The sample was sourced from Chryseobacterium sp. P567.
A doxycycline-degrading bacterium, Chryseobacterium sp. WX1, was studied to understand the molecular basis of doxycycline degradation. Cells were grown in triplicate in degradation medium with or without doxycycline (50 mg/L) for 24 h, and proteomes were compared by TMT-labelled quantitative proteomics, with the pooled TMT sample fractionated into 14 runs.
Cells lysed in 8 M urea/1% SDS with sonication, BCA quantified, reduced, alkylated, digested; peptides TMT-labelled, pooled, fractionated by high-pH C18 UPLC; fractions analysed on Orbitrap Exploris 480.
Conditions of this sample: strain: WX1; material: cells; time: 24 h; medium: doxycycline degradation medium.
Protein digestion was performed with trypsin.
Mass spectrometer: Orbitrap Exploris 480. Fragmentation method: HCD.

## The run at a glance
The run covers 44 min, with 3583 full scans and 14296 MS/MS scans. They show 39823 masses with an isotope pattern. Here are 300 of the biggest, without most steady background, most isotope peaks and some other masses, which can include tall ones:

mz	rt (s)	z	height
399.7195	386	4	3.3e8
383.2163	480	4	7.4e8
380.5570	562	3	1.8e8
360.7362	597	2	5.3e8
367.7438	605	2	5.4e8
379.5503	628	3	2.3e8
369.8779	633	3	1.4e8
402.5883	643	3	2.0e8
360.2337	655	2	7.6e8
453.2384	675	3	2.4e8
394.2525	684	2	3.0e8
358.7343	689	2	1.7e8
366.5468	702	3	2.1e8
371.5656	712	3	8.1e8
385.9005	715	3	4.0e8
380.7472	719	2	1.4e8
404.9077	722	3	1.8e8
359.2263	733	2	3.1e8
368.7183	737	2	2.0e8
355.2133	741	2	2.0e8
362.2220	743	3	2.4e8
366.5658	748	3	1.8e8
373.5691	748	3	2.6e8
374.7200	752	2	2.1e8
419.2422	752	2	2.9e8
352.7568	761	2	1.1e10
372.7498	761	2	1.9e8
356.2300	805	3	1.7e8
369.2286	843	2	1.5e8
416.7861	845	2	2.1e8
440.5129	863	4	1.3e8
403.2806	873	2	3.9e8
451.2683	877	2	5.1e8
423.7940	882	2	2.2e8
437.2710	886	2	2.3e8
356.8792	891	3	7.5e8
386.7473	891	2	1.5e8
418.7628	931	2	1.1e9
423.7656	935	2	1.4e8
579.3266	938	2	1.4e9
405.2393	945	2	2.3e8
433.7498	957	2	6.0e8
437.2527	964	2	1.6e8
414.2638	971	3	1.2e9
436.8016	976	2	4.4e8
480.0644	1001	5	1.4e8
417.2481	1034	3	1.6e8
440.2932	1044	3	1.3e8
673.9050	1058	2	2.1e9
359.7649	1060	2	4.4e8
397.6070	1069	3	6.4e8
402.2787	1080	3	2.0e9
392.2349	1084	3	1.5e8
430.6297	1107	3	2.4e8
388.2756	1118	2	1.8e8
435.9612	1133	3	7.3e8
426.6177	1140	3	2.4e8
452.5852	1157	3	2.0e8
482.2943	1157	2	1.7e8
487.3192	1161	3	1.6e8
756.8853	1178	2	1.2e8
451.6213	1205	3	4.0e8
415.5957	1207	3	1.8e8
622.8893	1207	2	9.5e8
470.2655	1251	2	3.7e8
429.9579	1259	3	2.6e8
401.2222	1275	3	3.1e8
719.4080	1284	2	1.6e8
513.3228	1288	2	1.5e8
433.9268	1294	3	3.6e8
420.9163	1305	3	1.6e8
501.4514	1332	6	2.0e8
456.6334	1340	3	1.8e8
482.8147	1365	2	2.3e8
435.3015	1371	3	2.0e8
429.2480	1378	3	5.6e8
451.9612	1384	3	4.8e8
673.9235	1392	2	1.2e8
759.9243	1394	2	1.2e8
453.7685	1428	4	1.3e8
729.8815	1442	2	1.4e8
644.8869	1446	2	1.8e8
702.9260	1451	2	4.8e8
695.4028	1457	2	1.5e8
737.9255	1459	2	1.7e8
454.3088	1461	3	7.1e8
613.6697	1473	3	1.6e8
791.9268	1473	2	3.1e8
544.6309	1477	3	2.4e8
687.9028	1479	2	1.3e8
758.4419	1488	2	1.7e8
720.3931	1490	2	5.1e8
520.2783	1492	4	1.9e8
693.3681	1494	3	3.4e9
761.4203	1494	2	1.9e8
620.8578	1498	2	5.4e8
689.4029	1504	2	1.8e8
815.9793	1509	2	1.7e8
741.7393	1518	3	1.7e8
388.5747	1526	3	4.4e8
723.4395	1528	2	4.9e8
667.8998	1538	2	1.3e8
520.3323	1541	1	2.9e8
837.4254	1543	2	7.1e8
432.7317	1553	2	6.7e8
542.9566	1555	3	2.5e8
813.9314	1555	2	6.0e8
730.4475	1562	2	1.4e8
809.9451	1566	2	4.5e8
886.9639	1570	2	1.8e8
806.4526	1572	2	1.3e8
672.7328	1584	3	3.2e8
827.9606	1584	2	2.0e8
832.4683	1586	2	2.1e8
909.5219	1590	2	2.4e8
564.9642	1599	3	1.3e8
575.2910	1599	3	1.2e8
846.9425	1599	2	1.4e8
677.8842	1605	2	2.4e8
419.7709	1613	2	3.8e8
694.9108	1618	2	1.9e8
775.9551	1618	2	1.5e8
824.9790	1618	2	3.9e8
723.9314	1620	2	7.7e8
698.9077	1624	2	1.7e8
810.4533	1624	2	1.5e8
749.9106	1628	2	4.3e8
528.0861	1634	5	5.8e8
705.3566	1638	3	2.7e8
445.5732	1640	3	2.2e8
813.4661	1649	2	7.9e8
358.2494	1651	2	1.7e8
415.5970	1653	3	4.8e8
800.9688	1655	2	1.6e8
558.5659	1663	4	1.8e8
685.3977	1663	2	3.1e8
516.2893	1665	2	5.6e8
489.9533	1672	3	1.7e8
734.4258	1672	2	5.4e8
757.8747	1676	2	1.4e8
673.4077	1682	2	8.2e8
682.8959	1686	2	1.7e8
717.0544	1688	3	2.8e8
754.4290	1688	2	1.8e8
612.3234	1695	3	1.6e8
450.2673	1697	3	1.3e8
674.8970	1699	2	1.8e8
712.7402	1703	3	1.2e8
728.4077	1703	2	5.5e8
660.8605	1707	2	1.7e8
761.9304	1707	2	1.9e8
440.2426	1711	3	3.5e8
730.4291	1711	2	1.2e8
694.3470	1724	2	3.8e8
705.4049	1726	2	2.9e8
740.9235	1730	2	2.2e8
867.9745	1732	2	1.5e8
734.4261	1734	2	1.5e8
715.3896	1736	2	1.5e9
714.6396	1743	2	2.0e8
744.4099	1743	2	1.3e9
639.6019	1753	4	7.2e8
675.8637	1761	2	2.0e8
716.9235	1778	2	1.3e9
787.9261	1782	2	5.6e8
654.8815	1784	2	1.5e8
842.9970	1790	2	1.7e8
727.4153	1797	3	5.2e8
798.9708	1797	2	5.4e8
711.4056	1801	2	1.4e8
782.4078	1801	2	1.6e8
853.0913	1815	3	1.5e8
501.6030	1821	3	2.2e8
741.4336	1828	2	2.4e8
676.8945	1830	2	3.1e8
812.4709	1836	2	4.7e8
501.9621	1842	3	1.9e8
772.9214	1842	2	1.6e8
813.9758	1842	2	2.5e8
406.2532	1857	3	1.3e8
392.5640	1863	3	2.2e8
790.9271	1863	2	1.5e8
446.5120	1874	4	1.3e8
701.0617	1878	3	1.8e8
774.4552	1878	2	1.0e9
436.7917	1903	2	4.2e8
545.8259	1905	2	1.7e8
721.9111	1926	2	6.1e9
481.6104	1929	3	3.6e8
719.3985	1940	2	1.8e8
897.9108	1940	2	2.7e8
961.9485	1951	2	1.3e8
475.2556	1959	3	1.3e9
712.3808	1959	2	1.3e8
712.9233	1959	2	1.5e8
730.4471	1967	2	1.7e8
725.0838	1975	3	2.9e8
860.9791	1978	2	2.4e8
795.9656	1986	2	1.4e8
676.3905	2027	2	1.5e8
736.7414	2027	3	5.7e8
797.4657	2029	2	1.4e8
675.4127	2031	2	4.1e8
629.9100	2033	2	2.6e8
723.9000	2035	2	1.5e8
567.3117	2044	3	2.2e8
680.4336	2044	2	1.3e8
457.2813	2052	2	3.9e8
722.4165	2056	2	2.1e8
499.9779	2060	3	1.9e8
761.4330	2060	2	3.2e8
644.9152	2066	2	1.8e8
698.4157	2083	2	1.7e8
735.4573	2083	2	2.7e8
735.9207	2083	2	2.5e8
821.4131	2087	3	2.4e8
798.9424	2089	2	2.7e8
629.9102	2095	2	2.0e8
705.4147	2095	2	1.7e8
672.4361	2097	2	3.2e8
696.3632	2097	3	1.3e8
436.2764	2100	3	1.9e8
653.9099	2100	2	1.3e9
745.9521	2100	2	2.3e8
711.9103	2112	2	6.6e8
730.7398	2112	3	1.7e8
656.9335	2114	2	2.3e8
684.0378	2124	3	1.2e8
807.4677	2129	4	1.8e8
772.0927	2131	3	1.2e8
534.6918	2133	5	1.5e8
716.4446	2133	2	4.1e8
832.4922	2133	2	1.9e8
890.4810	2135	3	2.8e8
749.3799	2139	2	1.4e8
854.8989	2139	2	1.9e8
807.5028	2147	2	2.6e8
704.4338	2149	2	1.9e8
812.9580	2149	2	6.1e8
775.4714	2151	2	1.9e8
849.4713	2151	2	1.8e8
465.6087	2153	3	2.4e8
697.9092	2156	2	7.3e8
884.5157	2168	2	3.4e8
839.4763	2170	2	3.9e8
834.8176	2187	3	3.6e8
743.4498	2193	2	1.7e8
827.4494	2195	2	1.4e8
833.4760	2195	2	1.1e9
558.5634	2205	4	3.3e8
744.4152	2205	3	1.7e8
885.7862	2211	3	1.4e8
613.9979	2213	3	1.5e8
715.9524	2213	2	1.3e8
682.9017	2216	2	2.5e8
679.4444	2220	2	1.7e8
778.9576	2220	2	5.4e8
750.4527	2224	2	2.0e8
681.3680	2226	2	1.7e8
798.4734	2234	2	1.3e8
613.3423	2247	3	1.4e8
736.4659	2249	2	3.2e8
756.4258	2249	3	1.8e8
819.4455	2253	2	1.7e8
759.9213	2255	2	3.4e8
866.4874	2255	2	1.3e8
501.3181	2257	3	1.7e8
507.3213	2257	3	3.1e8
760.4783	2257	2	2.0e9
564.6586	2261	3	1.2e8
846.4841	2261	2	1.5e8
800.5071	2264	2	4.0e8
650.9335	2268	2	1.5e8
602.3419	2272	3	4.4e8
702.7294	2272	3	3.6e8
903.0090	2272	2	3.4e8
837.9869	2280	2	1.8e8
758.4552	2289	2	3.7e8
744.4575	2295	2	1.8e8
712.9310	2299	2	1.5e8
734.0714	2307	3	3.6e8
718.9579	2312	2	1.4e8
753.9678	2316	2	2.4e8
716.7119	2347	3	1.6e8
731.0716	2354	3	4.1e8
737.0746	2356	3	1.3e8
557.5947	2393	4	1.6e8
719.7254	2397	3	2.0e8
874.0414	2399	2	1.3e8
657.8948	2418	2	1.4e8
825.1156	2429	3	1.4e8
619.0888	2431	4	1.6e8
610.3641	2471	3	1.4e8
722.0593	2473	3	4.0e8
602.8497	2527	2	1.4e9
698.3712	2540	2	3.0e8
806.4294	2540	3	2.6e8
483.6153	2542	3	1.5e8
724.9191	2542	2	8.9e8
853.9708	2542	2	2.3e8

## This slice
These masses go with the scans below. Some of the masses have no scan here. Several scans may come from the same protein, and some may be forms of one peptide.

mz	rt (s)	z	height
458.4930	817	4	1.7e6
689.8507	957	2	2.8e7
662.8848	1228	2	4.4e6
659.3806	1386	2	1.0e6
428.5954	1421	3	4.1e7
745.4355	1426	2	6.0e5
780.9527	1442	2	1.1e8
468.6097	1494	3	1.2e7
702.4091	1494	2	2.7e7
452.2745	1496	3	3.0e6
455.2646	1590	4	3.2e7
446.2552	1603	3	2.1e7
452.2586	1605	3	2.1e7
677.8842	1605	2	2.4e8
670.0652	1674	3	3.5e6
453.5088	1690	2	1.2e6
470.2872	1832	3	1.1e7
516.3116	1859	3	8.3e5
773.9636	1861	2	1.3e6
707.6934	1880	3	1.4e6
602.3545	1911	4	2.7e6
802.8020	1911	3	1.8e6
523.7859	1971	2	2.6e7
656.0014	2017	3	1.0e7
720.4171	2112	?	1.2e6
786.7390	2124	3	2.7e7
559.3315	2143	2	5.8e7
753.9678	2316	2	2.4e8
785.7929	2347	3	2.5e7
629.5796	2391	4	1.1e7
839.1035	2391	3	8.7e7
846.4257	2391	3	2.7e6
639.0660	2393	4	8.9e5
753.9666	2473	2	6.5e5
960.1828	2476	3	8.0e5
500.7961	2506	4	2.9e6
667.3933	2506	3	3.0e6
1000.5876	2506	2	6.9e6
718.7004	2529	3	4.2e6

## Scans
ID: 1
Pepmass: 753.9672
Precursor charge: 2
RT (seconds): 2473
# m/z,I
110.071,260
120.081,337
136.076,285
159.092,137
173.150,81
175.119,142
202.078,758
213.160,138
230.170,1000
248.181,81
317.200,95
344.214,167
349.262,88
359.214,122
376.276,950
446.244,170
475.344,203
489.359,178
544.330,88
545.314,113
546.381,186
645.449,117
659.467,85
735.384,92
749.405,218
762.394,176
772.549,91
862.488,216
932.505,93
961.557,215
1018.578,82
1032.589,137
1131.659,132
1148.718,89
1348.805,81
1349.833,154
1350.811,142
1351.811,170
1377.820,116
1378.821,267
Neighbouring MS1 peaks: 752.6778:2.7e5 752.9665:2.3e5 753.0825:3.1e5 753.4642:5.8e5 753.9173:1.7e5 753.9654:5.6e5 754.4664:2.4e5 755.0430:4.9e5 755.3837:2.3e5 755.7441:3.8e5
ID: (tmt)-ESVGFLVAVK(tmt), probability 0.99
Matched peaks: 120.08 F immonium | 230.17 cleaved tag | 359.21 b1+ | 376.28 y1+ | 446.24 b2+ | 475.34 y2+ | 545.31 b3+ | 546.38 y3+ | 645.45 y4+ | 749.41 b5+ | 862.49 b6+ | 961.56 b7+ | 1032.59 b8+ | 1131.66 b9+ | 1148.72 y9+

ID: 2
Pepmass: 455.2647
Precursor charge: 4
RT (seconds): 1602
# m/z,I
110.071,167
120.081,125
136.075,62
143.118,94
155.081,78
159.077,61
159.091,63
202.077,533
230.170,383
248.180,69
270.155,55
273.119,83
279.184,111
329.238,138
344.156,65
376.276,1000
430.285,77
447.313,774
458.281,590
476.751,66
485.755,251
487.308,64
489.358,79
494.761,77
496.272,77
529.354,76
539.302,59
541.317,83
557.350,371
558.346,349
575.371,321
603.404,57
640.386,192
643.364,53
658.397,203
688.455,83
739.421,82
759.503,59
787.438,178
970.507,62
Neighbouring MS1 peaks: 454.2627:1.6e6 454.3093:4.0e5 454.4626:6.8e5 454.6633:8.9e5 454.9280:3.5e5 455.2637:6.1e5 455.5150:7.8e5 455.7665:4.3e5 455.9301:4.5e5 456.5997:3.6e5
ID: none found

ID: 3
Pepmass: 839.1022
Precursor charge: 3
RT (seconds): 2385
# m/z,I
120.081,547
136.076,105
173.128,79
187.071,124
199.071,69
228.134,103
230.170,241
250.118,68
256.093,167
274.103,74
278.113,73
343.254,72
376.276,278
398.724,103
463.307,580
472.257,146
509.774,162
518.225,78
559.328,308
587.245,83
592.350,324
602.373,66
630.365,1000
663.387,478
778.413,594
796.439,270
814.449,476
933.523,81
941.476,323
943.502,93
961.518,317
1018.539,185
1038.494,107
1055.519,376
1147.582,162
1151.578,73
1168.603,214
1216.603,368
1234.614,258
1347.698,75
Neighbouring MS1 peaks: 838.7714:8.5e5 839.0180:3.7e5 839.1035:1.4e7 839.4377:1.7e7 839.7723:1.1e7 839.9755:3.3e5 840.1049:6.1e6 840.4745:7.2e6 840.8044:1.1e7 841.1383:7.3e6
ID: (tmt)-LSEAPSFGESILNYDAESK(tmt), probability 0.99
Matched peaks: 120.08 F immonium | 136.08 Y immonium | 187.07 int(GE) | 228.13 int(LN) | 230.17 cleaved tag | 250.12 int(NY-CO) | 256.09 int(GES-H2O) | 274.10 int(GES) | 278.11 int(NY) | 343.25 b1+ | 376.28 y1+ | 463.31 y2+ | 518.23 int(PSFGE) | 559.33 b3+ | 592.35 y3+ | 602.37 a4+ | 630.37 b4+ | 663.39 y4+ | 778.41 y5+ | 796.44 b6-H2O+ | 814.45 b6+ | 933.52 a7+ | 941.48 y6+ | 943.50 b7-H2O+ | 961.52 b7+ | 1018.54 b8+ | 1038.49 y7-NH3+ | 1055.52 y7+ | 1147.58 b9+ | 1151.58 y8-NH3+ | 1168.60 y8+ | 1216.60 b10-H2O+ | 1234.61 b10+ | 1347.70 b11+

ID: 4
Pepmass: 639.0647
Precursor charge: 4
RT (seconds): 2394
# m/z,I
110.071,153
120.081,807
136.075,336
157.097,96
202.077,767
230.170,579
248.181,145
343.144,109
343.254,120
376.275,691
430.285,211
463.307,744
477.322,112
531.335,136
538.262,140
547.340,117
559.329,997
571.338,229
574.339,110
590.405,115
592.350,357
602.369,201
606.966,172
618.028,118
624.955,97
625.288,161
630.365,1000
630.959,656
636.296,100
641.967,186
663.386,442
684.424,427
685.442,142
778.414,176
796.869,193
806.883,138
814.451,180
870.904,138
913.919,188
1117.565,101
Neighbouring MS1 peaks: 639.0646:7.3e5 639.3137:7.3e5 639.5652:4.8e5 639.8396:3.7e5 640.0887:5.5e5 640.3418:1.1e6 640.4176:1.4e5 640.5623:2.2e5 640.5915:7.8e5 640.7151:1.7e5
Relative to scan 3, this peptide measures about 37.94 Da heavier. Shared peaks include that scan's b3+, b4+, b6+, y1+, y2+, y3+, y4+ and y5+.
ID: (tmt)-LSEAPSFGESILNYDAESK(tmt) with a calcium ion in place of two protons (+37.947 Da) (unlocalised), probability 0.90
Matched peaks: 120.08 F immonium | 136.08 Y immonium | 230.17 cleaved tag | 343.25 b1+ | 376.28 y1+ | 430.29 b2+ | 463.31 y2+ | 531.34 a3+ | 559.33 b3+ | 574.34 y3-H2O+ | 592.35 y3+ | 602.37 a4+ | 630.37 b4+ | 663.39 y4+ | 778.41 y5+ | 796.87 y12++ | 814.45 b6+ | 913.92 y14++

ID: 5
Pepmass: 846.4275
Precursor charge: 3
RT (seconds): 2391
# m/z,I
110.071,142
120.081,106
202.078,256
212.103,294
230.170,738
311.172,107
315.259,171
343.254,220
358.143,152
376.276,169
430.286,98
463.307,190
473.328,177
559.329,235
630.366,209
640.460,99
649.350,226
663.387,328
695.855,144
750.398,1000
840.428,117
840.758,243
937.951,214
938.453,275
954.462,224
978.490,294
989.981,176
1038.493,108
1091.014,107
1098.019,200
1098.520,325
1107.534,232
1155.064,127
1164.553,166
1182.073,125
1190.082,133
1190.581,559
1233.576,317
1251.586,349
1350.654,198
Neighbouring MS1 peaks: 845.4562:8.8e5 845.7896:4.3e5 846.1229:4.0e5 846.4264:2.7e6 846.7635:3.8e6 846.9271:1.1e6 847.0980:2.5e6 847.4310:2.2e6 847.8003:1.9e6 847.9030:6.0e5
ID: unknown

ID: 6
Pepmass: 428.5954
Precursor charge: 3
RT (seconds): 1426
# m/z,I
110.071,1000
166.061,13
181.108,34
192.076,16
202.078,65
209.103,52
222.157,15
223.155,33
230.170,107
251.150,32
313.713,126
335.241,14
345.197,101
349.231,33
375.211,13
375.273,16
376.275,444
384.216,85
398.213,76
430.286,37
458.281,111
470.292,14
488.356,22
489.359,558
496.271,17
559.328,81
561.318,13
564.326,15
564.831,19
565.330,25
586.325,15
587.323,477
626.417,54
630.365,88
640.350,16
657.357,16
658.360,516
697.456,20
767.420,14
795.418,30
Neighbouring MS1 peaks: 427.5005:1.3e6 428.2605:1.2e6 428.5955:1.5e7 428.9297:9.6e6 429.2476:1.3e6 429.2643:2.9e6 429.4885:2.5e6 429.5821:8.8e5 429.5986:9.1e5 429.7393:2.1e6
ID: (tmt)-DLEAHLK(tmt), probability 0.99
Matched peaks: 110.07 H immonium | 181.11 int(AH-CO) | 209.10 int(AH) | 223.16 int(HL-CO) | 230.17 cleaved tag | 251.15 int(HL) | 313.71 y3++ | 345.20 b1+ | 349.23 y4++ | 376.28 y1+ | 398.21 b5++ | 430.29 a2+ | 458.28 b2+ | 470.29 y6++ | 489.36 y2+ | 559.33 a3+ | 587.32 b3+ | 626.42 y3+ | 630.37 a4+ | 640.35 b4-H2O+ | 658.36 b4+ | 697.46 y4+ | 767.42 a5+ | 795.42 b5+

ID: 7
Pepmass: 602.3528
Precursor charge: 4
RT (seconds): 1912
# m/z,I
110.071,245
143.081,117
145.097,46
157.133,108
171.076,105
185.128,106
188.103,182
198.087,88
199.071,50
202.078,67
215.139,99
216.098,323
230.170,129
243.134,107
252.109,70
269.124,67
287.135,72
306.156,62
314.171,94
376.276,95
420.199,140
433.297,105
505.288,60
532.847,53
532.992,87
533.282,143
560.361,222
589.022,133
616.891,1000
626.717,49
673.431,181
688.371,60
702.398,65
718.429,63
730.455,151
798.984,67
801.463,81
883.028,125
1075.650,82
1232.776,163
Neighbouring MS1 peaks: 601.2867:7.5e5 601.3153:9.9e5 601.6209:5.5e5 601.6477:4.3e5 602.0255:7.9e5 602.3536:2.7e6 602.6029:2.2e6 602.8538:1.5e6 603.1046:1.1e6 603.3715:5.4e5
ID: NTAIEIPAHNIPAFK(tmt)PSK(tmt), probability 0.99
Matched peaks: 110.07 H immonium | 157.13 int(AI-CO) | 185.13 int(AI) | 188.10 a2+ | 198.09 b2-H2O+ | 199.07 b2-NH3+ | 215.14 int(IE-CO) | 216.10 b2+ | 230.17 cleaved tag | 243.13 int(IE) | 252.11 int(HN) | 269.12 b3-H2O+ | 287.14 b3+ | 306.16 int(PAH) | 314.17 int(AIE) | 376.28 y1+ | 420.20 int(PAHN) | 532.85 y5++ | 532.99 y10+++ | 533.28 int(PAHNI) | 560.36 y3+ | 589.02 y12+++ | 616.89 y7++ | 626.72 y13+++ | 673.43 y8++ | 730.46 y9++ | 798.98 y10++ | 883.03 y12++ | 1232.78 y7+

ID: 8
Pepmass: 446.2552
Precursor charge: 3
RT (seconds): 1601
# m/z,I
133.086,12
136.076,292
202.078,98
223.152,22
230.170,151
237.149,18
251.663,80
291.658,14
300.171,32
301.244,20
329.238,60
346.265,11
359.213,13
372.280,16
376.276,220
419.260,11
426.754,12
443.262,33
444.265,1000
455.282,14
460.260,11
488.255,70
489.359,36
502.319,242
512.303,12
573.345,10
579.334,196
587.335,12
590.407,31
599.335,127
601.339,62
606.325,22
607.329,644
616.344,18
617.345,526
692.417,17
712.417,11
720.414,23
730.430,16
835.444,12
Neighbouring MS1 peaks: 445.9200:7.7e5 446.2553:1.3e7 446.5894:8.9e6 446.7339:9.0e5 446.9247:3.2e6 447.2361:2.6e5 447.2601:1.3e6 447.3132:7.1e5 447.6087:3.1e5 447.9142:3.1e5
ID: (tmt)-VDYIDGS(-h2o)K(tmt), probability 0.90
Matched peaks: 136.08 Y immonium | 223.15 y2++ | 230.17 cleaved tag | 251.66 y3++ | 300.17 y4-H2O++ | 301.24 a1+ | 329.24 b1+ | 376.28 y1+ | 444.27 b2+ | 502.32 y3+ | 579.33 a3+ | 599.34 y4-H2O+ | 607.33 b3+ | 617.35 y4+ | 692.42 a4+ | 712.42 y5-H2O+ | 720.41 b4+ | 730.43 y5+ | 835.44 b5+

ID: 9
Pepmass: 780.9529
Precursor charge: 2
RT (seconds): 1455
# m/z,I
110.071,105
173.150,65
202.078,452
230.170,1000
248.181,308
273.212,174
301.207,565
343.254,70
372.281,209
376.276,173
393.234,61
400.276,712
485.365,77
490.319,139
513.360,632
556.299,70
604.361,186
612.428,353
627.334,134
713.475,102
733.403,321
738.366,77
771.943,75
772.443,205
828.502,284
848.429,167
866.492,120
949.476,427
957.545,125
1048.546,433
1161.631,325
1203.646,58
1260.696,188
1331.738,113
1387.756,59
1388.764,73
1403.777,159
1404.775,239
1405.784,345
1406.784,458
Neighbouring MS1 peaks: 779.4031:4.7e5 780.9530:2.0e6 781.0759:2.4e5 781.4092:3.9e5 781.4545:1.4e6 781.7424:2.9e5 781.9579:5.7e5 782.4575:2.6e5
ID: (tmt)-AVIVTDENNK(tmt), probability 0.99
Matched peaks: 230.17 cleaved tag | 273.21 a1+ | 301.21 b1+ | 372.28 a2+ | 376.28 y1+ | 400.28 b2+ | 485.37 a3+ | 490.32 y2+ | 513.36 b3+ | 604.36 y3+ | 612.43 b4+ | 713.48 b5+ | 733.40 y4+ | 771.94 p-H2O++ | 772.44 p-NH3++ | 828.50 b6+ | 848.43 y5+ | 949.48 y6+ | 957.55 b7+ | 1048.55 y7+ | 1161.63 y8+ | 1260.70 y9+

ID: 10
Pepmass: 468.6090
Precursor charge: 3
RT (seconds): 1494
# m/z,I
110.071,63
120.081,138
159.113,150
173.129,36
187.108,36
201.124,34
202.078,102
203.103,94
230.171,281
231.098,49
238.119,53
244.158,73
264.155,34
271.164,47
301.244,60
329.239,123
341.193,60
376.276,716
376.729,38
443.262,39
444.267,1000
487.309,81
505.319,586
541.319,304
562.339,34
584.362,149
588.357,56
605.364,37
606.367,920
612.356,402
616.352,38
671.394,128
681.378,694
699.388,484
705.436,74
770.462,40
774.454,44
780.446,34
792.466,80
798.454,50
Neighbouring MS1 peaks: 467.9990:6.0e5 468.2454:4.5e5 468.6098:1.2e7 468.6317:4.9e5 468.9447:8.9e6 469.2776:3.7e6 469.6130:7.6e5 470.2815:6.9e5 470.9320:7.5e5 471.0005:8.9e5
ID: (tmt)-VDPASVTEK(tmt), probability 0.99
Matched peaks: 159.11 int(SV-CO) | 173.13 int(VT-CO) | 187.11 int(SV) | 201.12 int(VT) | 203.10 int(TE-CO) | 230.17 cleaved tag | 231.10 int(TE) | 244.16 y2-H2O++ | 301.24 a1+ | 329.24 b1+ | 376.28 y1+ | 444.27 b2+ | 487.31 y2-H2O+ | 505.32 y2+ | 541.32 b3+ | 584.36 a4+ | 588.36 y3-H2O+ | 606.37 y3+ | 612.36 b4+ | 671.39 a5+ | 681.38 b5-H2O+ | 699.39 b5+ | 705.44 y4+ | 770.46 a6+ | 774.45 y5-H2O+ | 780.45 b6-H2O+ | 792.47 y5+ | 798.45 b6+

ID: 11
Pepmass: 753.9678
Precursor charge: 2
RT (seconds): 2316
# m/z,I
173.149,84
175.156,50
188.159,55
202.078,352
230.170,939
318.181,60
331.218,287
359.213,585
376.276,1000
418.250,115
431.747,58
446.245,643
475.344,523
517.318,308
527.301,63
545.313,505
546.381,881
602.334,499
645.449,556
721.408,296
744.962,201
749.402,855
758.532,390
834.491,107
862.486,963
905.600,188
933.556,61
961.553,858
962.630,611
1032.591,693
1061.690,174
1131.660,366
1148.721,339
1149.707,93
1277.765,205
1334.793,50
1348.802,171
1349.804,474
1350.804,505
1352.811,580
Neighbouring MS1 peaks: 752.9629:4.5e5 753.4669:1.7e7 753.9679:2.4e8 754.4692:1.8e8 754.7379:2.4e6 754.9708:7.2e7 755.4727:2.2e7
The same precursor as scan 1, but 3 min earlier. The peaks in common include that scan's b7+, b8+, b9+, y1+, y2+, y3+, y4+ and y9+.
ID: (tmt)-ESVGFLVAVK(tmt), probability 0.99
Matched peaks: 230.17 cleaved tag | 318.18 int(GFL) | 331.22 a1+ | 359.21 b1+ | 376.28 y1+ | 418.25 a2+ | 446.25 b2+ | 475.34 y2+ | 517.32 a3+ | 527.30 b3-H2O+ | 545.31 b3+ | 546.38 y3+ | 602.33 b4+ | 645.45 y4+ | 721.41 a5+ | 744.96 p-H2O++ | 749.40 b5+ | 758.53 y5+ | 834.49 a6+ | 862.49 b6+ | 905.60 y6+ | 933.56 a7+ | 961.55 b7+ | 962.63 y7+ | 1032.59 b8+ | 1061.69 y8+ | 1131.66 b9+ | 1148.72 y9+

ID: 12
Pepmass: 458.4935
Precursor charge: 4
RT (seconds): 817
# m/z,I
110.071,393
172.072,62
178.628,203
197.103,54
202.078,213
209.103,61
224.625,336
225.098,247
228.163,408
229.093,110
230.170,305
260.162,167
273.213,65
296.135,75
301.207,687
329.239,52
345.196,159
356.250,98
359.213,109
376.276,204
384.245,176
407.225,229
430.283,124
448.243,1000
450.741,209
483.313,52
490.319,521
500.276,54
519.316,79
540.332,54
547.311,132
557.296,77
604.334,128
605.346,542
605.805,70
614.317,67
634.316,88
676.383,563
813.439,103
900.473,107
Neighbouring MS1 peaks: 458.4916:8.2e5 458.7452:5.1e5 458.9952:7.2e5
ID: (tmt)-AM(ox)VGNNVSHAN(deam)NK(tmt), probability 0.98
Matched peaks: 110.07 H immonium | 172.07 int(GN) | 197.10 int(SH-CO) | 209.10 int(HA) | 225.10 int(SH) | 229.09 int(NN) | 230.17 cleaved tag | 273.21 a1+ | 296.14 int(SHA) | 301.21 b1+ | 376.28 y1+ | 384.25 b2-CH4SO+ | 407.23 y5++ | 448.24 b2+ | 450.74 y6++ | 483.31 b3-CH4SO+ | 490.32 y2+ | 500.28 y7++ | 519.32 a3+ | 540.33 b4-CH4SO+ | 547.31 b3+ | 557.30 y8++ | 604.33 b4+ | 605.35 y3+ | 605.81 y9-NH3++ | 614.32 y9++ | 634.32 y10-NH3++ | 676.38 y4+ | 813.44 y5+ | 900.47 y6+

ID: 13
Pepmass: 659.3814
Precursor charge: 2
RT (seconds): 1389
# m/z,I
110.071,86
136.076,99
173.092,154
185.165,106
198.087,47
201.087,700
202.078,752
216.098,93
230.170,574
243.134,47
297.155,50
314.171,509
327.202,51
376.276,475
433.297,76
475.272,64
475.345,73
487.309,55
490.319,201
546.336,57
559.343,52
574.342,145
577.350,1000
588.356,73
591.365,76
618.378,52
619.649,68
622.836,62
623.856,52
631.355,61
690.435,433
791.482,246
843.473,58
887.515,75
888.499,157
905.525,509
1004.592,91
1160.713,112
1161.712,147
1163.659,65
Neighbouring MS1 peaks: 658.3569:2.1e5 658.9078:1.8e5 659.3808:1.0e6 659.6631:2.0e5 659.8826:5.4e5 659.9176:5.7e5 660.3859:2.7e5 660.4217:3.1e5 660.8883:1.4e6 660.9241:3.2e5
ID: AELVNTISNK(tmt), probability 0.99
Matched peaks: 173.09 a2+ | 198.09 int(NT-H2O) | 201.09 b2+ | 216.10 int(NT) | 230.17 cleaved tag | 243.13 int(EL) | 314.17 b3+ | 327.20 int(LVN) | 376.28 y1+ | 490.32 y2+ | 559.34 y8++ | 577.35 y3+ | 690.44 y4+ | 791.48 y5+ | 887.52 y6-H2O+ | 888.50 y6-NH3+ | 905.53 y6+ | 1004.59 y7+

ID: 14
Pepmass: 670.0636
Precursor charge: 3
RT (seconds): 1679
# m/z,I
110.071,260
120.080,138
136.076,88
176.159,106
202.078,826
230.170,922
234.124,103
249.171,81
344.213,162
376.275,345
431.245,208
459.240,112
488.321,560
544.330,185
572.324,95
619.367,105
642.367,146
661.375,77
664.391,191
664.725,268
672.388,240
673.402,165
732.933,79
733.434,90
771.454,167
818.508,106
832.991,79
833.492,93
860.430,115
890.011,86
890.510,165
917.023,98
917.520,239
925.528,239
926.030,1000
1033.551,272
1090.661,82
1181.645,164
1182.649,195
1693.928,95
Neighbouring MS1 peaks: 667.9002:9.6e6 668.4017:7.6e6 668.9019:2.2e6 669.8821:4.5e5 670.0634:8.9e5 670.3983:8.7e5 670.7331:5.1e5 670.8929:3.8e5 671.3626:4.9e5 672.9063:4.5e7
ID: (tmt)-NSIQVFDQNK(tmt)K(tmt), probability 0.99
Matched peaks: 120.08 F immonium | 230.17 cleaved tag | 344.21 b1+ | 376.28 y1+ | 431.25 b2+ | 488.32 y4++ | 544.33 b3+ | 619.37 y6++ | 664.39 p-NH3+++ | 664.73 p-NH3+++ M+1 | 672.39 b4+ | 732.93 y8++ | 733.43 y8++ M+1 | 771.45 b5+ | 832.99 y10++ | 833.49 y10++ M+1 | 1033.55 b7+ | 1090.66 y5+

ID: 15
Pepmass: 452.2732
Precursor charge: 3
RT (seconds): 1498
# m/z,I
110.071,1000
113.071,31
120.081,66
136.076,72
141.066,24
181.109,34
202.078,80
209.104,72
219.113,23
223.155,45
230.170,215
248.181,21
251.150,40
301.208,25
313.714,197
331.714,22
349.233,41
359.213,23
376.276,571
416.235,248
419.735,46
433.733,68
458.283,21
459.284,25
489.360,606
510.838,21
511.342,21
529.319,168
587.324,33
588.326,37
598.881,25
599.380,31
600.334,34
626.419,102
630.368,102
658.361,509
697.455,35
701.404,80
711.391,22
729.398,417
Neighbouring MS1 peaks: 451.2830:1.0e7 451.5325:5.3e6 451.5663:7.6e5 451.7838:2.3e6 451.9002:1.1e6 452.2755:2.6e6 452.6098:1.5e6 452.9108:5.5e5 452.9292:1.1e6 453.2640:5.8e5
Against scan 6, the neutral mass is about 71.03 Da heavier. The peaks in common include scan 6's y1+, y2+, y3+, y3++, y4+ and y4++. Moved by the same mass, divided by the ion's charge: that scan's b1+ to 416.24 (b2+ here), b2+ to 529.32 (b3+ here), b3+ to 658.36 (b4+ here), b4+ to 729.40 (b5+ here), b5++ to 433.73 (b6++ here).
ID: (tmt)-ADLEAHLK(tmt), probability 0.99
Matched peaks: 110.07 H immonium | 181.11 int(AH-CO) | 209.10 int(AH) | 223.16 int(HL-CO) | 230.17 cleaved tag | 251.15 int(HL) | 301.21 b1+ | 313.71 y3++ | 349.23 y4++ | 376.28 y1+ | 416.24 b2+ | 433.73 b6++ | 489.36 y2+ | 529.32 b3+ | 626.42 y3+ | 630.37 a4+ | 658.36 b4+ | 697.46 y4+ | 701.40 a5+ | 711.39 b5-H2O+ | 729.40 b5+

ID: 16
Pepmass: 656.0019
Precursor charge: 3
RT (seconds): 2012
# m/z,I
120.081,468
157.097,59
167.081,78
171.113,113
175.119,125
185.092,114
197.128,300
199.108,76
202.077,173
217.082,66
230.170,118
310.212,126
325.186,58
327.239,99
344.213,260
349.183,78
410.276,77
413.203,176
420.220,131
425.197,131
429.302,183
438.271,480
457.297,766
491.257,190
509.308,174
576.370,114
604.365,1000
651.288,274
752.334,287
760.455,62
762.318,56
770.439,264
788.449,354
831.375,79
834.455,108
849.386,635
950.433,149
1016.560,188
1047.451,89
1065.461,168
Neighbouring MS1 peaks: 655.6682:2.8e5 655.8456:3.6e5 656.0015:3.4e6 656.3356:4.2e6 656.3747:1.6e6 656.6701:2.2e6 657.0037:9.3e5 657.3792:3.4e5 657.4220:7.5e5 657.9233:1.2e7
ID: (tmt)-NIFPSIDTPTC(cam)AASSR, probability 0.99
Matched peaks: 120.08 F immonium | 157.10 int(PS-CO) | 167.08 int(PS-H2O) | 171.11 int(TP-CO) | 175.12 y1+ | 185.09 int(PS) | 199.11 int(TP) | 217.08 int(DT) | 230.17 cleaved tag | 344.21 b1+ | 349.18 y3+ | 413.20 int(PSID) | 420.22 y4+ | 425.20 y8++ | 429.30 a2+ | 457.30 b2+ | 491.26 y5+ | 576.37 a3+ | 604.37 b3+ | 651.29 y6+ | 752.33 y7+ | 760.46 a5+ | 770.44 b5-H2O+ | 788.45 b5+ | 831.38 y8-H2O+ | 849.39 y8+ | 950.43 y9+ | 1016.56 b7+ | 1047.45 y10-H2O+ | 1065.46 y10+

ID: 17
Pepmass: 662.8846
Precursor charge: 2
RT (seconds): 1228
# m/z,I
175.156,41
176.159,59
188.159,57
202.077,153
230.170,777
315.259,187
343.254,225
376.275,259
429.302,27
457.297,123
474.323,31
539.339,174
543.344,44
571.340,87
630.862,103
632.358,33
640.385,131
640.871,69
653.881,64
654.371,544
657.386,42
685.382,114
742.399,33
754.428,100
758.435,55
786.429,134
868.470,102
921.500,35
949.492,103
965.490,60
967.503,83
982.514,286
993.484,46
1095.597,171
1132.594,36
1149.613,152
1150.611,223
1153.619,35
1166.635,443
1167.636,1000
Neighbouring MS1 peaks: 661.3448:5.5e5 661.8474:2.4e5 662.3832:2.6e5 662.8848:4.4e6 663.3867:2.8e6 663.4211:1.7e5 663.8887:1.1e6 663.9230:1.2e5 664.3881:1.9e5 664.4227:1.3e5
ID: (tmt)-LNNNTYK(tmt), probability 0.95
Matched peaks: 230.17 cleaved tag | 315.26 a1+ | 343.25 b1+ | 376.28 y1+ | 429.30 a2+ | 457.30 b2+ | 539.34 y2+ | 543.34 a3+ | 571.34 b3+ | 640.39 y3+ | 653.88 p-H2O++ | 654.37 p-NH3++ | 657.39 a4+ | 685.38 b4+ | 754.43 y4+ | 758.44 a5+ | 786.43 b5+ | 868.47 y5+ | 921.50 a6+ | 949.49 b6+ | 965.49 y6-NH3+ | 982.51 y6+

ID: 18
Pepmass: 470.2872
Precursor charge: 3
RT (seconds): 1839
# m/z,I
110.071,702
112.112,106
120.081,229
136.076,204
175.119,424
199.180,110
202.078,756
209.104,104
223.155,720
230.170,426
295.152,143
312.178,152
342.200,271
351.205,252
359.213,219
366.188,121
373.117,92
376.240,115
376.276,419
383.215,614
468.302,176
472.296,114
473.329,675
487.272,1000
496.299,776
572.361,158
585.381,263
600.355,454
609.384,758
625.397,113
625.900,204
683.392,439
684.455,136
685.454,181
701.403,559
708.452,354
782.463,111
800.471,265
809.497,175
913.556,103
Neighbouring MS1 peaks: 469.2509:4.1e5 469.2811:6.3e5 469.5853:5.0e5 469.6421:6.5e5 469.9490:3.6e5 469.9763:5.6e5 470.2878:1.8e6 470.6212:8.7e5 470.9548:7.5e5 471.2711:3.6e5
ID: (tmt)-EQITVLIAHR, probability 0.99
Matched peaks: 110.07 H immonium | 175.12 y1+ | 209.10 int(AH) | 230.17 cleaved tag | 295.15 y2-NH3+ | 312.18 y2+ | 359.21 b1+ | 366.19 y3-NH3+ | 383.22 y3+ | 487.27 b2+ | 496.30 y4+ | 572.36 a3+ | 600.36 b3+ | 609.38 y5+ | 683.39 b4-H2O+ | 701.40 b4+ | 708.45 y6+ | 782.46 b5-H2O+ | 800.47 b5+ | 809.50 y7+ | 913.56 b6+

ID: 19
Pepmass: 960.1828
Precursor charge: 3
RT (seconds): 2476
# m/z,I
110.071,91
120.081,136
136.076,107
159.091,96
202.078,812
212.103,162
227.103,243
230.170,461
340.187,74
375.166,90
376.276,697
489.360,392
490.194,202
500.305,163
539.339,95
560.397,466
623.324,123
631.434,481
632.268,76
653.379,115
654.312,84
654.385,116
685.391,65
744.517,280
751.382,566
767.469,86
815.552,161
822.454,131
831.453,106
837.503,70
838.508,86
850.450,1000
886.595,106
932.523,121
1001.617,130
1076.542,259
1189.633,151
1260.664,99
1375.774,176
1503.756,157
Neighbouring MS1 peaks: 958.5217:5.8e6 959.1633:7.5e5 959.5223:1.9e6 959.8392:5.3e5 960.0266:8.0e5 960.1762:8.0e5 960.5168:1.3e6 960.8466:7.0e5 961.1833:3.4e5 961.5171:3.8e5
ID: (tmt)-YTEQVPEIANEPNYDAALAALK(tmt), probability 0.99
Matched peaks: 136.08 Y immonium | 212.10 int(PN) | 227.10 int(PE) | 230.17 cleaved tag | 340.19 int(PEI) | 375.17 int(PNY) | 376.28 y1+ | 489.36 y2+ | 490.19 int(PNYD) | 560.40 y3+ | 623.32 b3+ | 631.43 y4+ | 632.27 int(PNYDAA) | 654.31 int(PEIANE) | 744.52 y5+ | 751.38 b4+ | 815.55 y6+ | 822.45 a5+ | 850.45 b5+ | 886.60 y7+ | 1001.62 y8+ | 1076.54 b7+ | 1189.63 b8+ | 1260.66 b9+ | 1375.77 y11+ | 1503.76 b11+

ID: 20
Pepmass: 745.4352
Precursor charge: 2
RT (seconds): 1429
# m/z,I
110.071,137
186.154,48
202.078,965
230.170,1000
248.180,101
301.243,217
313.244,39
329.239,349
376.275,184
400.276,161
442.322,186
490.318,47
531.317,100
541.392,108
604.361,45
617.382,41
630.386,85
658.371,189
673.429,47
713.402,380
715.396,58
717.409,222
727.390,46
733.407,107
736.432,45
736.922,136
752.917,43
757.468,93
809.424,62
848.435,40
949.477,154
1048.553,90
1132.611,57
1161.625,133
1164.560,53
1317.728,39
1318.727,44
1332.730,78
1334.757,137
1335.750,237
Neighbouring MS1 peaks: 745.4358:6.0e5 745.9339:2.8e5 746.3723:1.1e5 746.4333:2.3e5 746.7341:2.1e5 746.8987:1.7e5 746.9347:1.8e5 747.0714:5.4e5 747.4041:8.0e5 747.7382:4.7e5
Compared with scan 9, the neutral mass is about 71.04 Da lighter. The peaks in common include that scan's y1+, y2+, y3+, y4+, y5+, y6+, y7+ and y8+. Shifted by that mass: scan 9's b2+ to 329.24 (b1+ here), b3+ to 442.32 (b2+ here), b4+ to 541.39 (b3+ here), b6+ to 757.47 (b5+ here).
ID: (tmt)-VIVTDENNK(tmt), probability 0.99
Matched peaks: 230.17 cleaved tag | 301.24 a1+ | 329.24 b1+ | 376.28 y1+ | 442.32 b2+ | 490.32 y2+ | 541.39 b3+ | 604.36 y3+ | 715.40 y4-H2O+ | 733.41 y4+ | 736.43 p-H2O++ | 736.92 p-NH3++ | 757.47 b5+ | 848.44 y5+ | 949.48 y6+ | 1048.55 y7+ | 1161.63 y8+

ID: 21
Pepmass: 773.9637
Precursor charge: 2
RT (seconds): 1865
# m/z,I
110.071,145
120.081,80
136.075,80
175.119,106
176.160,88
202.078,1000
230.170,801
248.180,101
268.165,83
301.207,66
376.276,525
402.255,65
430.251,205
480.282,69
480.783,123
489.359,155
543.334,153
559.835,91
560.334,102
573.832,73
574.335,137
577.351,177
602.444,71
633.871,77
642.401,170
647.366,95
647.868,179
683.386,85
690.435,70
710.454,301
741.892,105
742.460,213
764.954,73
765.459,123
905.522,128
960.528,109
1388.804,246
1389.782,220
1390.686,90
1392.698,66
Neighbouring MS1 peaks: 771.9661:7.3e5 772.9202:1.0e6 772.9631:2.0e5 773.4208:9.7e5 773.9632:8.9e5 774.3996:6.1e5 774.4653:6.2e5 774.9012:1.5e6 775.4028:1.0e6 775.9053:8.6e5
Against scan 13, the neutral mass is about 229.16 Da heavier. The peaks in common include that scan's y1+, y3+, y4+ and y6+. Moved by the same mass: scan 13's b2+ to 430.25, b3+ to 543.33.
ID: (tmt)-AELVNTISNK(tmt), probability 0.99
Matched peaks: 230.17 cleaved tag | 301.21 b1+ | 376.28 y1+ | 402.26 a2+ | 430.25 b2+ | 543.33 b3+ | 577.35 y3+ | 642.40 b4+ | 690.44 y4+ | 764.95 p-H2O++ | 765.46 p-H2O++ M+1 | 905.52 y6+

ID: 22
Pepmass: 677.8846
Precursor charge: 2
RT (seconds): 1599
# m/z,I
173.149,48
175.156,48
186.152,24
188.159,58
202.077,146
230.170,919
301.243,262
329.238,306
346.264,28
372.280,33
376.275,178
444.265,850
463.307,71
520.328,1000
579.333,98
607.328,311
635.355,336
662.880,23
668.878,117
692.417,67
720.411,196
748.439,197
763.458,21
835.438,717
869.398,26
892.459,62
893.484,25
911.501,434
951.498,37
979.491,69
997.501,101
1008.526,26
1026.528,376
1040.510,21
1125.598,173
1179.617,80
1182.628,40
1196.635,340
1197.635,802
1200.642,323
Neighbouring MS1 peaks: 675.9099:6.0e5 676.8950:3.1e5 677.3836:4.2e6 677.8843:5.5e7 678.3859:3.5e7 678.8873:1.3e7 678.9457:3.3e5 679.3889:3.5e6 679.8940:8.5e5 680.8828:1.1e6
Against scan 8, the neutral mass is about 18.01 Da heavier. Recurring here: that scan's b1+, b2+, b3+, b4+, b5+ and y1+. Shifted by that mass: scan 8's y3+ to 520.33, y4+ to 635.36, y5+ to 748.44.
ID: (tmt)-VDYIDGSK(tmt), probability 0.99
Matched peaks: 230.17 cleaved tag | 301.24 a1+ | 329.24 b1+ | 376.28 y1+ | 444.27 b2+ | 463.31 y2+ | 520.33 y3+ | 579.33 a3+ | 607.33 b3+ | 635.36 y4+ | 668.88 p-H2O++ | 692.42 a4+ | 720.41 b4+ | 748.44 y5+ | 835.44 b5+ | 892.46 b6+ | 893.48 y6-H2O+ | 911.50 y6+ | 951.50 a7+ | 979.49 b7+ | 1008.53 y7-H2O+ | 1026.53 y7+

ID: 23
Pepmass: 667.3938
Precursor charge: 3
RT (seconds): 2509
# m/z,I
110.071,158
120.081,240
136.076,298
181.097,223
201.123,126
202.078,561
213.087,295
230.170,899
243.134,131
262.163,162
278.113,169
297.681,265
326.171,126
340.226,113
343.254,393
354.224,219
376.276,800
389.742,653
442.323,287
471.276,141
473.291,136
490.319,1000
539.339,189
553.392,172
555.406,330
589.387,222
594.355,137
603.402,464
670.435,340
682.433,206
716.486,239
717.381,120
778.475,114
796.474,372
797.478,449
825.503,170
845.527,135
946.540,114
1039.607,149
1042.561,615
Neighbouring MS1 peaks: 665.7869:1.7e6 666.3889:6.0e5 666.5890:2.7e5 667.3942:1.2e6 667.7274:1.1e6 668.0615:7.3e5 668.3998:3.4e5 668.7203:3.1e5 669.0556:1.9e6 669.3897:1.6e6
ID: (tmt)-VGHAIAYIEEVVNK(tmt), probability 0.99
Matched peaks: 110.07 H immonium | 136.08 Y immonium | 230.17 cleaved tag | 262.16 b3++ | 297.68 b4++ | 354.22 b5++ | 376.28 y1+ | 389.74 b6++ | 471.28 b7++ | 473.29 y2-NH3+ | 490.32 y2+ | 589.39 y3+ | 594.36 b4+ | 778.48 b6+ | 946.54 y6+

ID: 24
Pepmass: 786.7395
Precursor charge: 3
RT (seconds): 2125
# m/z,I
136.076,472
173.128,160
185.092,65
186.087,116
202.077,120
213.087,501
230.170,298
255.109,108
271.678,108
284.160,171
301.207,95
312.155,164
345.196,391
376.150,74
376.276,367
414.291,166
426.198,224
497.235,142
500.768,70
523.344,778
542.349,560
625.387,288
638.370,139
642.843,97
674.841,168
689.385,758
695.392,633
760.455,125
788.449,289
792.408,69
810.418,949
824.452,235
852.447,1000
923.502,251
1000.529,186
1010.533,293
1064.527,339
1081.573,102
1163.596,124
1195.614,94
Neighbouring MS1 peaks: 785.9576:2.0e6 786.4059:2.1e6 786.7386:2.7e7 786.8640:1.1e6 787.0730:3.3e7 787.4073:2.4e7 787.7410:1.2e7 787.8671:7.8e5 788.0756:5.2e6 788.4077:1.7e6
ID: (tmt)-ALQM(ox)YPDVNASIDGDFK(tmt), probability 0.99
Matched peaks: 136.08 Y immonium | 185.09 int(PD-CO) | 186.09 int(NA) | 213.09 int(PD) | 230.17 cleaved tag | 301.21 b1+ | 312.16 int(PDV) | 376.15 int(YPD) | 376.28 y1+ | 414.29 b2+ | 426.20 int(PDVN) | 497.24 int(PDVNA) | 523.34 y2+ | 542.35 b3+ | 625.39 b4-CH4SO+ | 638.37 y3+ | 689.39 b4+ | 695.39 y4+ | 788.45 b5-CH4SO+ | 792.41 y5-H2O+ | 810.42 y5+ | 824.45 a5+ | 852.45 b5+ | 923.50 y6+ | 1000.53 b7-CH4SO+ | 1010.53 y7+ | 1064.53 b7+ | 1081.57 y8+ | 1163.60 b8+ | 1195.61 y9+

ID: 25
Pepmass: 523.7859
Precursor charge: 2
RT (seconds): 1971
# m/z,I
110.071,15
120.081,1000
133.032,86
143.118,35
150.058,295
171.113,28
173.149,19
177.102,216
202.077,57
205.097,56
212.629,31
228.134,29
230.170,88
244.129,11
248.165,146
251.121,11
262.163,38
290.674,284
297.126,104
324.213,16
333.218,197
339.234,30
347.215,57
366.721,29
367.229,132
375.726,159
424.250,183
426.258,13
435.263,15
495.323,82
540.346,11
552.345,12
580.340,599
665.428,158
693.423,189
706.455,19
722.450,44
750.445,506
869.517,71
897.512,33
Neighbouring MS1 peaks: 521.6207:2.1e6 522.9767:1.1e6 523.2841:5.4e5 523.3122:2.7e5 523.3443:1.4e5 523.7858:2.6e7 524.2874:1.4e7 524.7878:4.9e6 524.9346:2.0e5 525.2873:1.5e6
ID: (tmt)-HGVGLGFM, probability 0.98
Matched peaks: 110.07 H immonium | 120.08 F immonium | 143.12 int(GL-CO) | 150.06 y1+ | 171.11 int(GL) | 177.10 int(GF-CO) | 205.10 int(GF) | 228.13 int(GLG) | 230.17 cleaved tag | 290.67 b4++ | 297.13 y2+ | 339.23 a1+ | 347.22 b5++ | 366.72 b6-H2O++ | 367.23 b1+ | 375.73 b6++ | 424.25 b2+ | 495.32 a3+ | 552.35 a4+ | 580.34 b4+ | 665.43 a5+ | 693.42 b5+ | 722.45 a6+ | 750.45 b6+ | 869.52 a7+ | 897.51 b7+

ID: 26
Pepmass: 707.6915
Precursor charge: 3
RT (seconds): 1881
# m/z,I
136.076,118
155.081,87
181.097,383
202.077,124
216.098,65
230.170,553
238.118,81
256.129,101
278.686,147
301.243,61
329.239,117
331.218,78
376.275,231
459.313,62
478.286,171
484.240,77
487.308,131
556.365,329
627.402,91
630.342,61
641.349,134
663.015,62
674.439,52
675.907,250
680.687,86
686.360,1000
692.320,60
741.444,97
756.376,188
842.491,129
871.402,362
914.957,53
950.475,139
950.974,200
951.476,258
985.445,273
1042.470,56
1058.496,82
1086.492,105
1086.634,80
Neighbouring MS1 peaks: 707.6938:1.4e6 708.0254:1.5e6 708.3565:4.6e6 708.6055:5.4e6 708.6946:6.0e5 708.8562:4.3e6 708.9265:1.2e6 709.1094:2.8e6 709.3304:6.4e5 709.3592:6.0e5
ID: (tmt)-NAENM(ox)SFSAVEANIK(tmt) and a sodium ion in place of a proton (+21.982 Da), position not fixed by the fragments, probability 0.30; or none of these, probability 0.70
Matched peaks: 230.17 cleaved tag | 376.28 y1+ | 674.44 y4+ | 686.36 p-CH4SO+++

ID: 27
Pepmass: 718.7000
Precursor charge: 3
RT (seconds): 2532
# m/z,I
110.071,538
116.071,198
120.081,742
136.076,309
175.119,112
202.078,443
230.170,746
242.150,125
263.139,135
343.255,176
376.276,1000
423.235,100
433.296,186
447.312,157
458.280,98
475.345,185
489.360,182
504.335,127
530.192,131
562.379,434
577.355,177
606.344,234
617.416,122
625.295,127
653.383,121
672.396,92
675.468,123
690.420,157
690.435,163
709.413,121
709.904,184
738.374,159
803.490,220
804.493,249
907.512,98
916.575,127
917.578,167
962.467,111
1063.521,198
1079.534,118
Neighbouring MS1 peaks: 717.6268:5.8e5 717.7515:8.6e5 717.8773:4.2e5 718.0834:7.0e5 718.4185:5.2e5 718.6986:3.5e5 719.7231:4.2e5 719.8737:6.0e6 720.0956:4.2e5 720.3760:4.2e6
ID: (tmt)-FSIIC(cam)NDLSHLSDFTR, probability 0.95
Matched peaks: 110.07 H immonium | 120.08 F immonium | 175.12 y1+ | 230.17 cleaved tag | 423.24 y3+ | 577.36 b3+ | 625.30 y5+ | 690.44 b4+ | 738.37 y6+ | 962.47 y8+ | 1079.53 b7+

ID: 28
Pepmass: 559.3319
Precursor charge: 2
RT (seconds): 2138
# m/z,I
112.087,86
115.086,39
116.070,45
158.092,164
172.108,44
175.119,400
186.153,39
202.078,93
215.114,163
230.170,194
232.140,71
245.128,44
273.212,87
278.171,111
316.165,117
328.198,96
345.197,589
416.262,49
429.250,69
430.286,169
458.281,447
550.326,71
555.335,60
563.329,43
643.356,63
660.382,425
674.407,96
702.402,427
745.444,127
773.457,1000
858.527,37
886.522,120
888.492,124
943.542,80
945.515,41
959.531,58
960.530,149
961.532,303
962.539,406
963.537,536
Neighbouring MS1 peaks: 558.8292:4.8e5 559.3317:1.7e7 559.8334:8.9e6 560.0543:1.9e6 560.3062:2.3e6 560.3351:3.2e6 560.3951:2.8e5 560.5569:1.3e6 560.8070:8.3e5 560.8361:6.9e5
ID: (tmt)-DLPFALGR, probability 0.99
Matched peaks: 112.09 R-NH3 immonium | 158.09 y1-NH3+ | 175.12 y1+ | 215.11 y2-NH3+ | 230.17 cleaved tag | 232.14 y2+ | 245.13 int(PF) | 316.17 int(PFA) | 328.20 y3-NH3+ | 345.20 b1+ | 416.26 y4+ | 429.25 int(LPFA) | 430.29 a2+ | 458.28 b2+ | 550.33 p-H2O++ | 555.34 b3+ | 563.33 y5+ | 643.36 y6-NH3+ | 660.38 y6+ | 674.41 a4+ | 702.40 b4+ | 858.53 a6+ | 886.52 b6+ | 943.54 b7+

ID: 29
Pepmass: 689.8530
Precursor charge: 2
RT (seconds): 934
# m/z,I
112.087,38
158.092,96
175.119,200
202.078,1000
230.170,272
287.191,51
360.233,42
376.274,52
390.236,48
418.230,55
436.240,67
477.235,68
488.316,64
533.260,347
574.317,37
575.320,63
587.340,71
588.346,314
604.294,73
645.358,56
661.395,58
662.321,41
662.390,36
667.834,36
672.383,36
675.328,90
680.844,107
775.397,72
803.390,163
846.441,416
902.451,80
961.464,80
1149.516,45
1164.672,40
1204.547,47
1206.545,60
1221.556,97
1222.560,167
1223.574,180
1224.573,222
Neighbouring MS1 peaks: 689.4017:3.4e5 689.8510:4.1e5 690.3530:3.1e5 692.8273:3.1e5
ID: (tmt)-GMDAAQVSGTGR, probability 0.99
Matched peaks: 112.09 R-NH3 immonium | 158.09 y1-NH3+ | 175.12 y1+ | 230.17 cleaved tag | 287.19 b1+ | 390.24 a2+ | 418.23 b2+ | 477.24 y5+ | 533.26 b3+ | 604.29 b4+ | 675.33 b5+ | 680.84 p-H2O++ | 775.40 y8+ | 803.39 b6+ | 846.44 y9+ | 902.45 b7+ | 961.46 y10+

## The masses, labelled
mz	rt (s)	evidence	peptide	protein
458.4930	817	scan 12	(tmt)-AM(ox)VGNNVSHAN(deam)NK(tmt)	rpmB
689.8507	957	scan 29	(tmt)-GMDAAQVSGTGR	odhB
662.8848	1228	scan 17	(tmt)-LNNNTYK(tmt)	ABC transporter ATP-binding protein (A0A411DLM9)
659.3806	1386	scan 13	AELVNTISNK(tmt)	DNA-binding protein (A0A0N0ZTD9)
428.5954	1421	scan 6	(tmt)-DLEAHLK(tmt)	YceI family protein (A0A411DHL6)
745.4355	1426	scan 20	(tmt)-VIVTDENNK(tmt)	tpx
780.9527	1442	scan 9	(tmt)-AVIVTDENNK(tmt)	tpx
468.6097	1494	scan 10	(tmt)-VDPASVTEK(tmt)	YceI family protein (A0A411DHL6)
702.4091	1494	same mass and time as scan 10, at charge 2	(tmt)-VDPASVTEK(tmt)	YceI family protein (A0A411DHL6)
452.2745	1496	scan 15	(tmt)-ADLEAHLK(tmt)	YceI family protein (A0A411DHL6)
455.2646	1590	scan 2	unknown	-
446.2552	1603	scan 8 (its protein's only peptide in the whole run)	(tmt)-VDYIDGS(-h2o)K(tmt)	M penetrans family 1 protein (A0AAD1DXD3) (rests on one peptide)
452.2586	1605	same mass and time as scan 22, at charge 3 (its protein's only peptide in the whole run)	(tmt)-VDYIDGSK(tmt)	M penetrans family 1 protein (A0AAD1DXD3) (rests on one peptide)
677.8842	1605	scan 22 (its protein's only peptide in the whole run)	(tmt)-VDYIDGSK(tmt)	M penetrans family 1 protein (A0AAD1DXD3) (rests on one peptide)
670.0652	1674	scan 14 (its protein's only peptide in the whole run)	(tmt)-NSIQVFDQNK(tmt)K(tmt)	Uncharacterized protein (A0A1Z3VYQ7) (rests on one peptide)
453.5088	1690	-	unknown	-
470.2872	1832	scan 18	(tmt)-EQITVLIAHR	ABC transporter ATP-binding protein (A0A411DLM9)
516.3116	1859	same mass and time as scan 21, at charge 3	(tmt)-AELVNTISNK(tmt)	DNA-binding protein (A0A0N0ZTD9)
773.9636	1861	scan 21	(tmt)-AELVNTISNK(tmt)	DNA-binding protein (A0A0N0ZTD9)
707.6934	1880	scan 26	(tmt)-NAENM(ox)SFSAVEANIK(tmt) plus a sodium ion in place of a proton (+21.982 Da), site not determined (only a guess)	odhB, if the peptide is right
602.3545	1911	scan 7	NTAIEIPAHNIPAFK(tmt)PSK(tmt)	DNA-binding protein (A0A0N0ZTD9)
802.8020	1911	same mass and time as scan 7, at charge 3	NTAIEIPAHNIPAFK(tmt)PSK(tmt)	DNA-binding protein (A0A0N0ZTD9)
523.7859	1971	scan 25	(tmt)-HGVGLGFM	odhB
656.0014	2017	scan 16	(tmt)-NIFPSIDTPTC(cam)AASSR	tpx
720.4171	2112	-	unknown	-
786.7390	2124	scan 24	(tmt)-ALQM(ox)YPDVNASIDGDFK(tmt)	odhB
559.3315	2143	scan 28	(tmt)-DLPFALGR	tpx
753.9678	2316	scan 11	(tmt)-ESVGFLVAVK(tmt)	odhB
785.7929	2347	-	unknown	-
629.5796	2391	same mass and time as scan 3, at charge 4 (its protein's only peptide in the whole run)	(tmt)-LSEAPSFGESILNYDAESK(tmt)	ParA family protein (A0A411DQW4) (rests on one peptide)
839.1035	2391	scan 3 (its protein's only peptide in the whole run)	(tmt)-LSEAPSFGESILNYDAESK(tmt)	ParA family protein (A0A411DQW4) (rests on one peptide)
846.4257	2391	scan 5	unknown	-
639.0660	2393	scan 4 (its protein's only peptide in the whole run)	(tmt)-LSEAPSFGESILNYDAESK(tmt) with a calcium ion in place of two protons (+37.947 Da); the site is not settled	ParA family protein (A0A411DQW4) (rests on one peptide)
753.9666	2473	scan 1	(tmt)-ESVGFLVAVK(tmt)	odhB
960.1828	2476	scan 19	(tmt)-YTEQVPEIANEPNYDAALAALK(tmt)	tpx
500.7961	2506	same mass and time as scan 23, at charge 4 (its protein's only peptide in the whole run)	(tmt)-VGHAIAYIEEVVNK(tmt)	acpP (rests on one peptide)
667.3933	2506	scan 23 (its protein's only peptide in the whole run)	(tmt)-VGHAIAYIEEVVNK(tmt)	acpP (rests on one peptide)
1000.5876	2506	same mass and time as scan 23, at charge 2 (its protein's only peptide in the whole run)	(tmt)-VGHAIAYIEEVVNK(tmt)	acpP (rests on one peptide)
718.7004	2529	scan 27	(tmt)-FSIIC(cam)NDLSHLSDFTR	Threonylcarbamoyl-AMP synthase (A0A411DMI9)

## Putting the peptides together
- Scans 1, 11, 24, 25 and 29: 4 peptides of Dihydrolipoyllysine-residue succinyltransferase component of 2-oxoglutarate dehydrogenase complex (odhB, A0A411DL09, Chryseobacterium indologenes). These scans cover residues 139-150, 232-239, 249-265 and 387-396 of its 417 residues. Scan 26 may belong here too.
- Scans 6, 10 and 15: 3 peptides of YceI family protein (EU348_01150, A0A411DHL6, Chryseobacterium indologenes). These scans cover residues 98-106 and 111-118 of its 225 residues.
- Scans 7, 13 and 21: 2 peptides of DNA-binding protein (AOB46_16145, A0A0N0ZTD9, Chryseobacterium indologenes). These scans cover residues 4-13 and 66-83 of its 96 residues.
- Scans 9, 16, 19, 20 and 28: 5 peptides of Thiol peroxidase (tpx, A0A411DM60, Chryseobacterium indologenes). These scans cover residues 51-66, 86-93, 133-142 and 145-166 of its 166 residues.
- Scans 17 and 18: 2 peptides of ABC transporter ATP-binding protein (EU348_08695, A0A411DLM9, Chryseobacterium indologenes). These scans cover residues 239-245 and 539-548 of its 600 residues.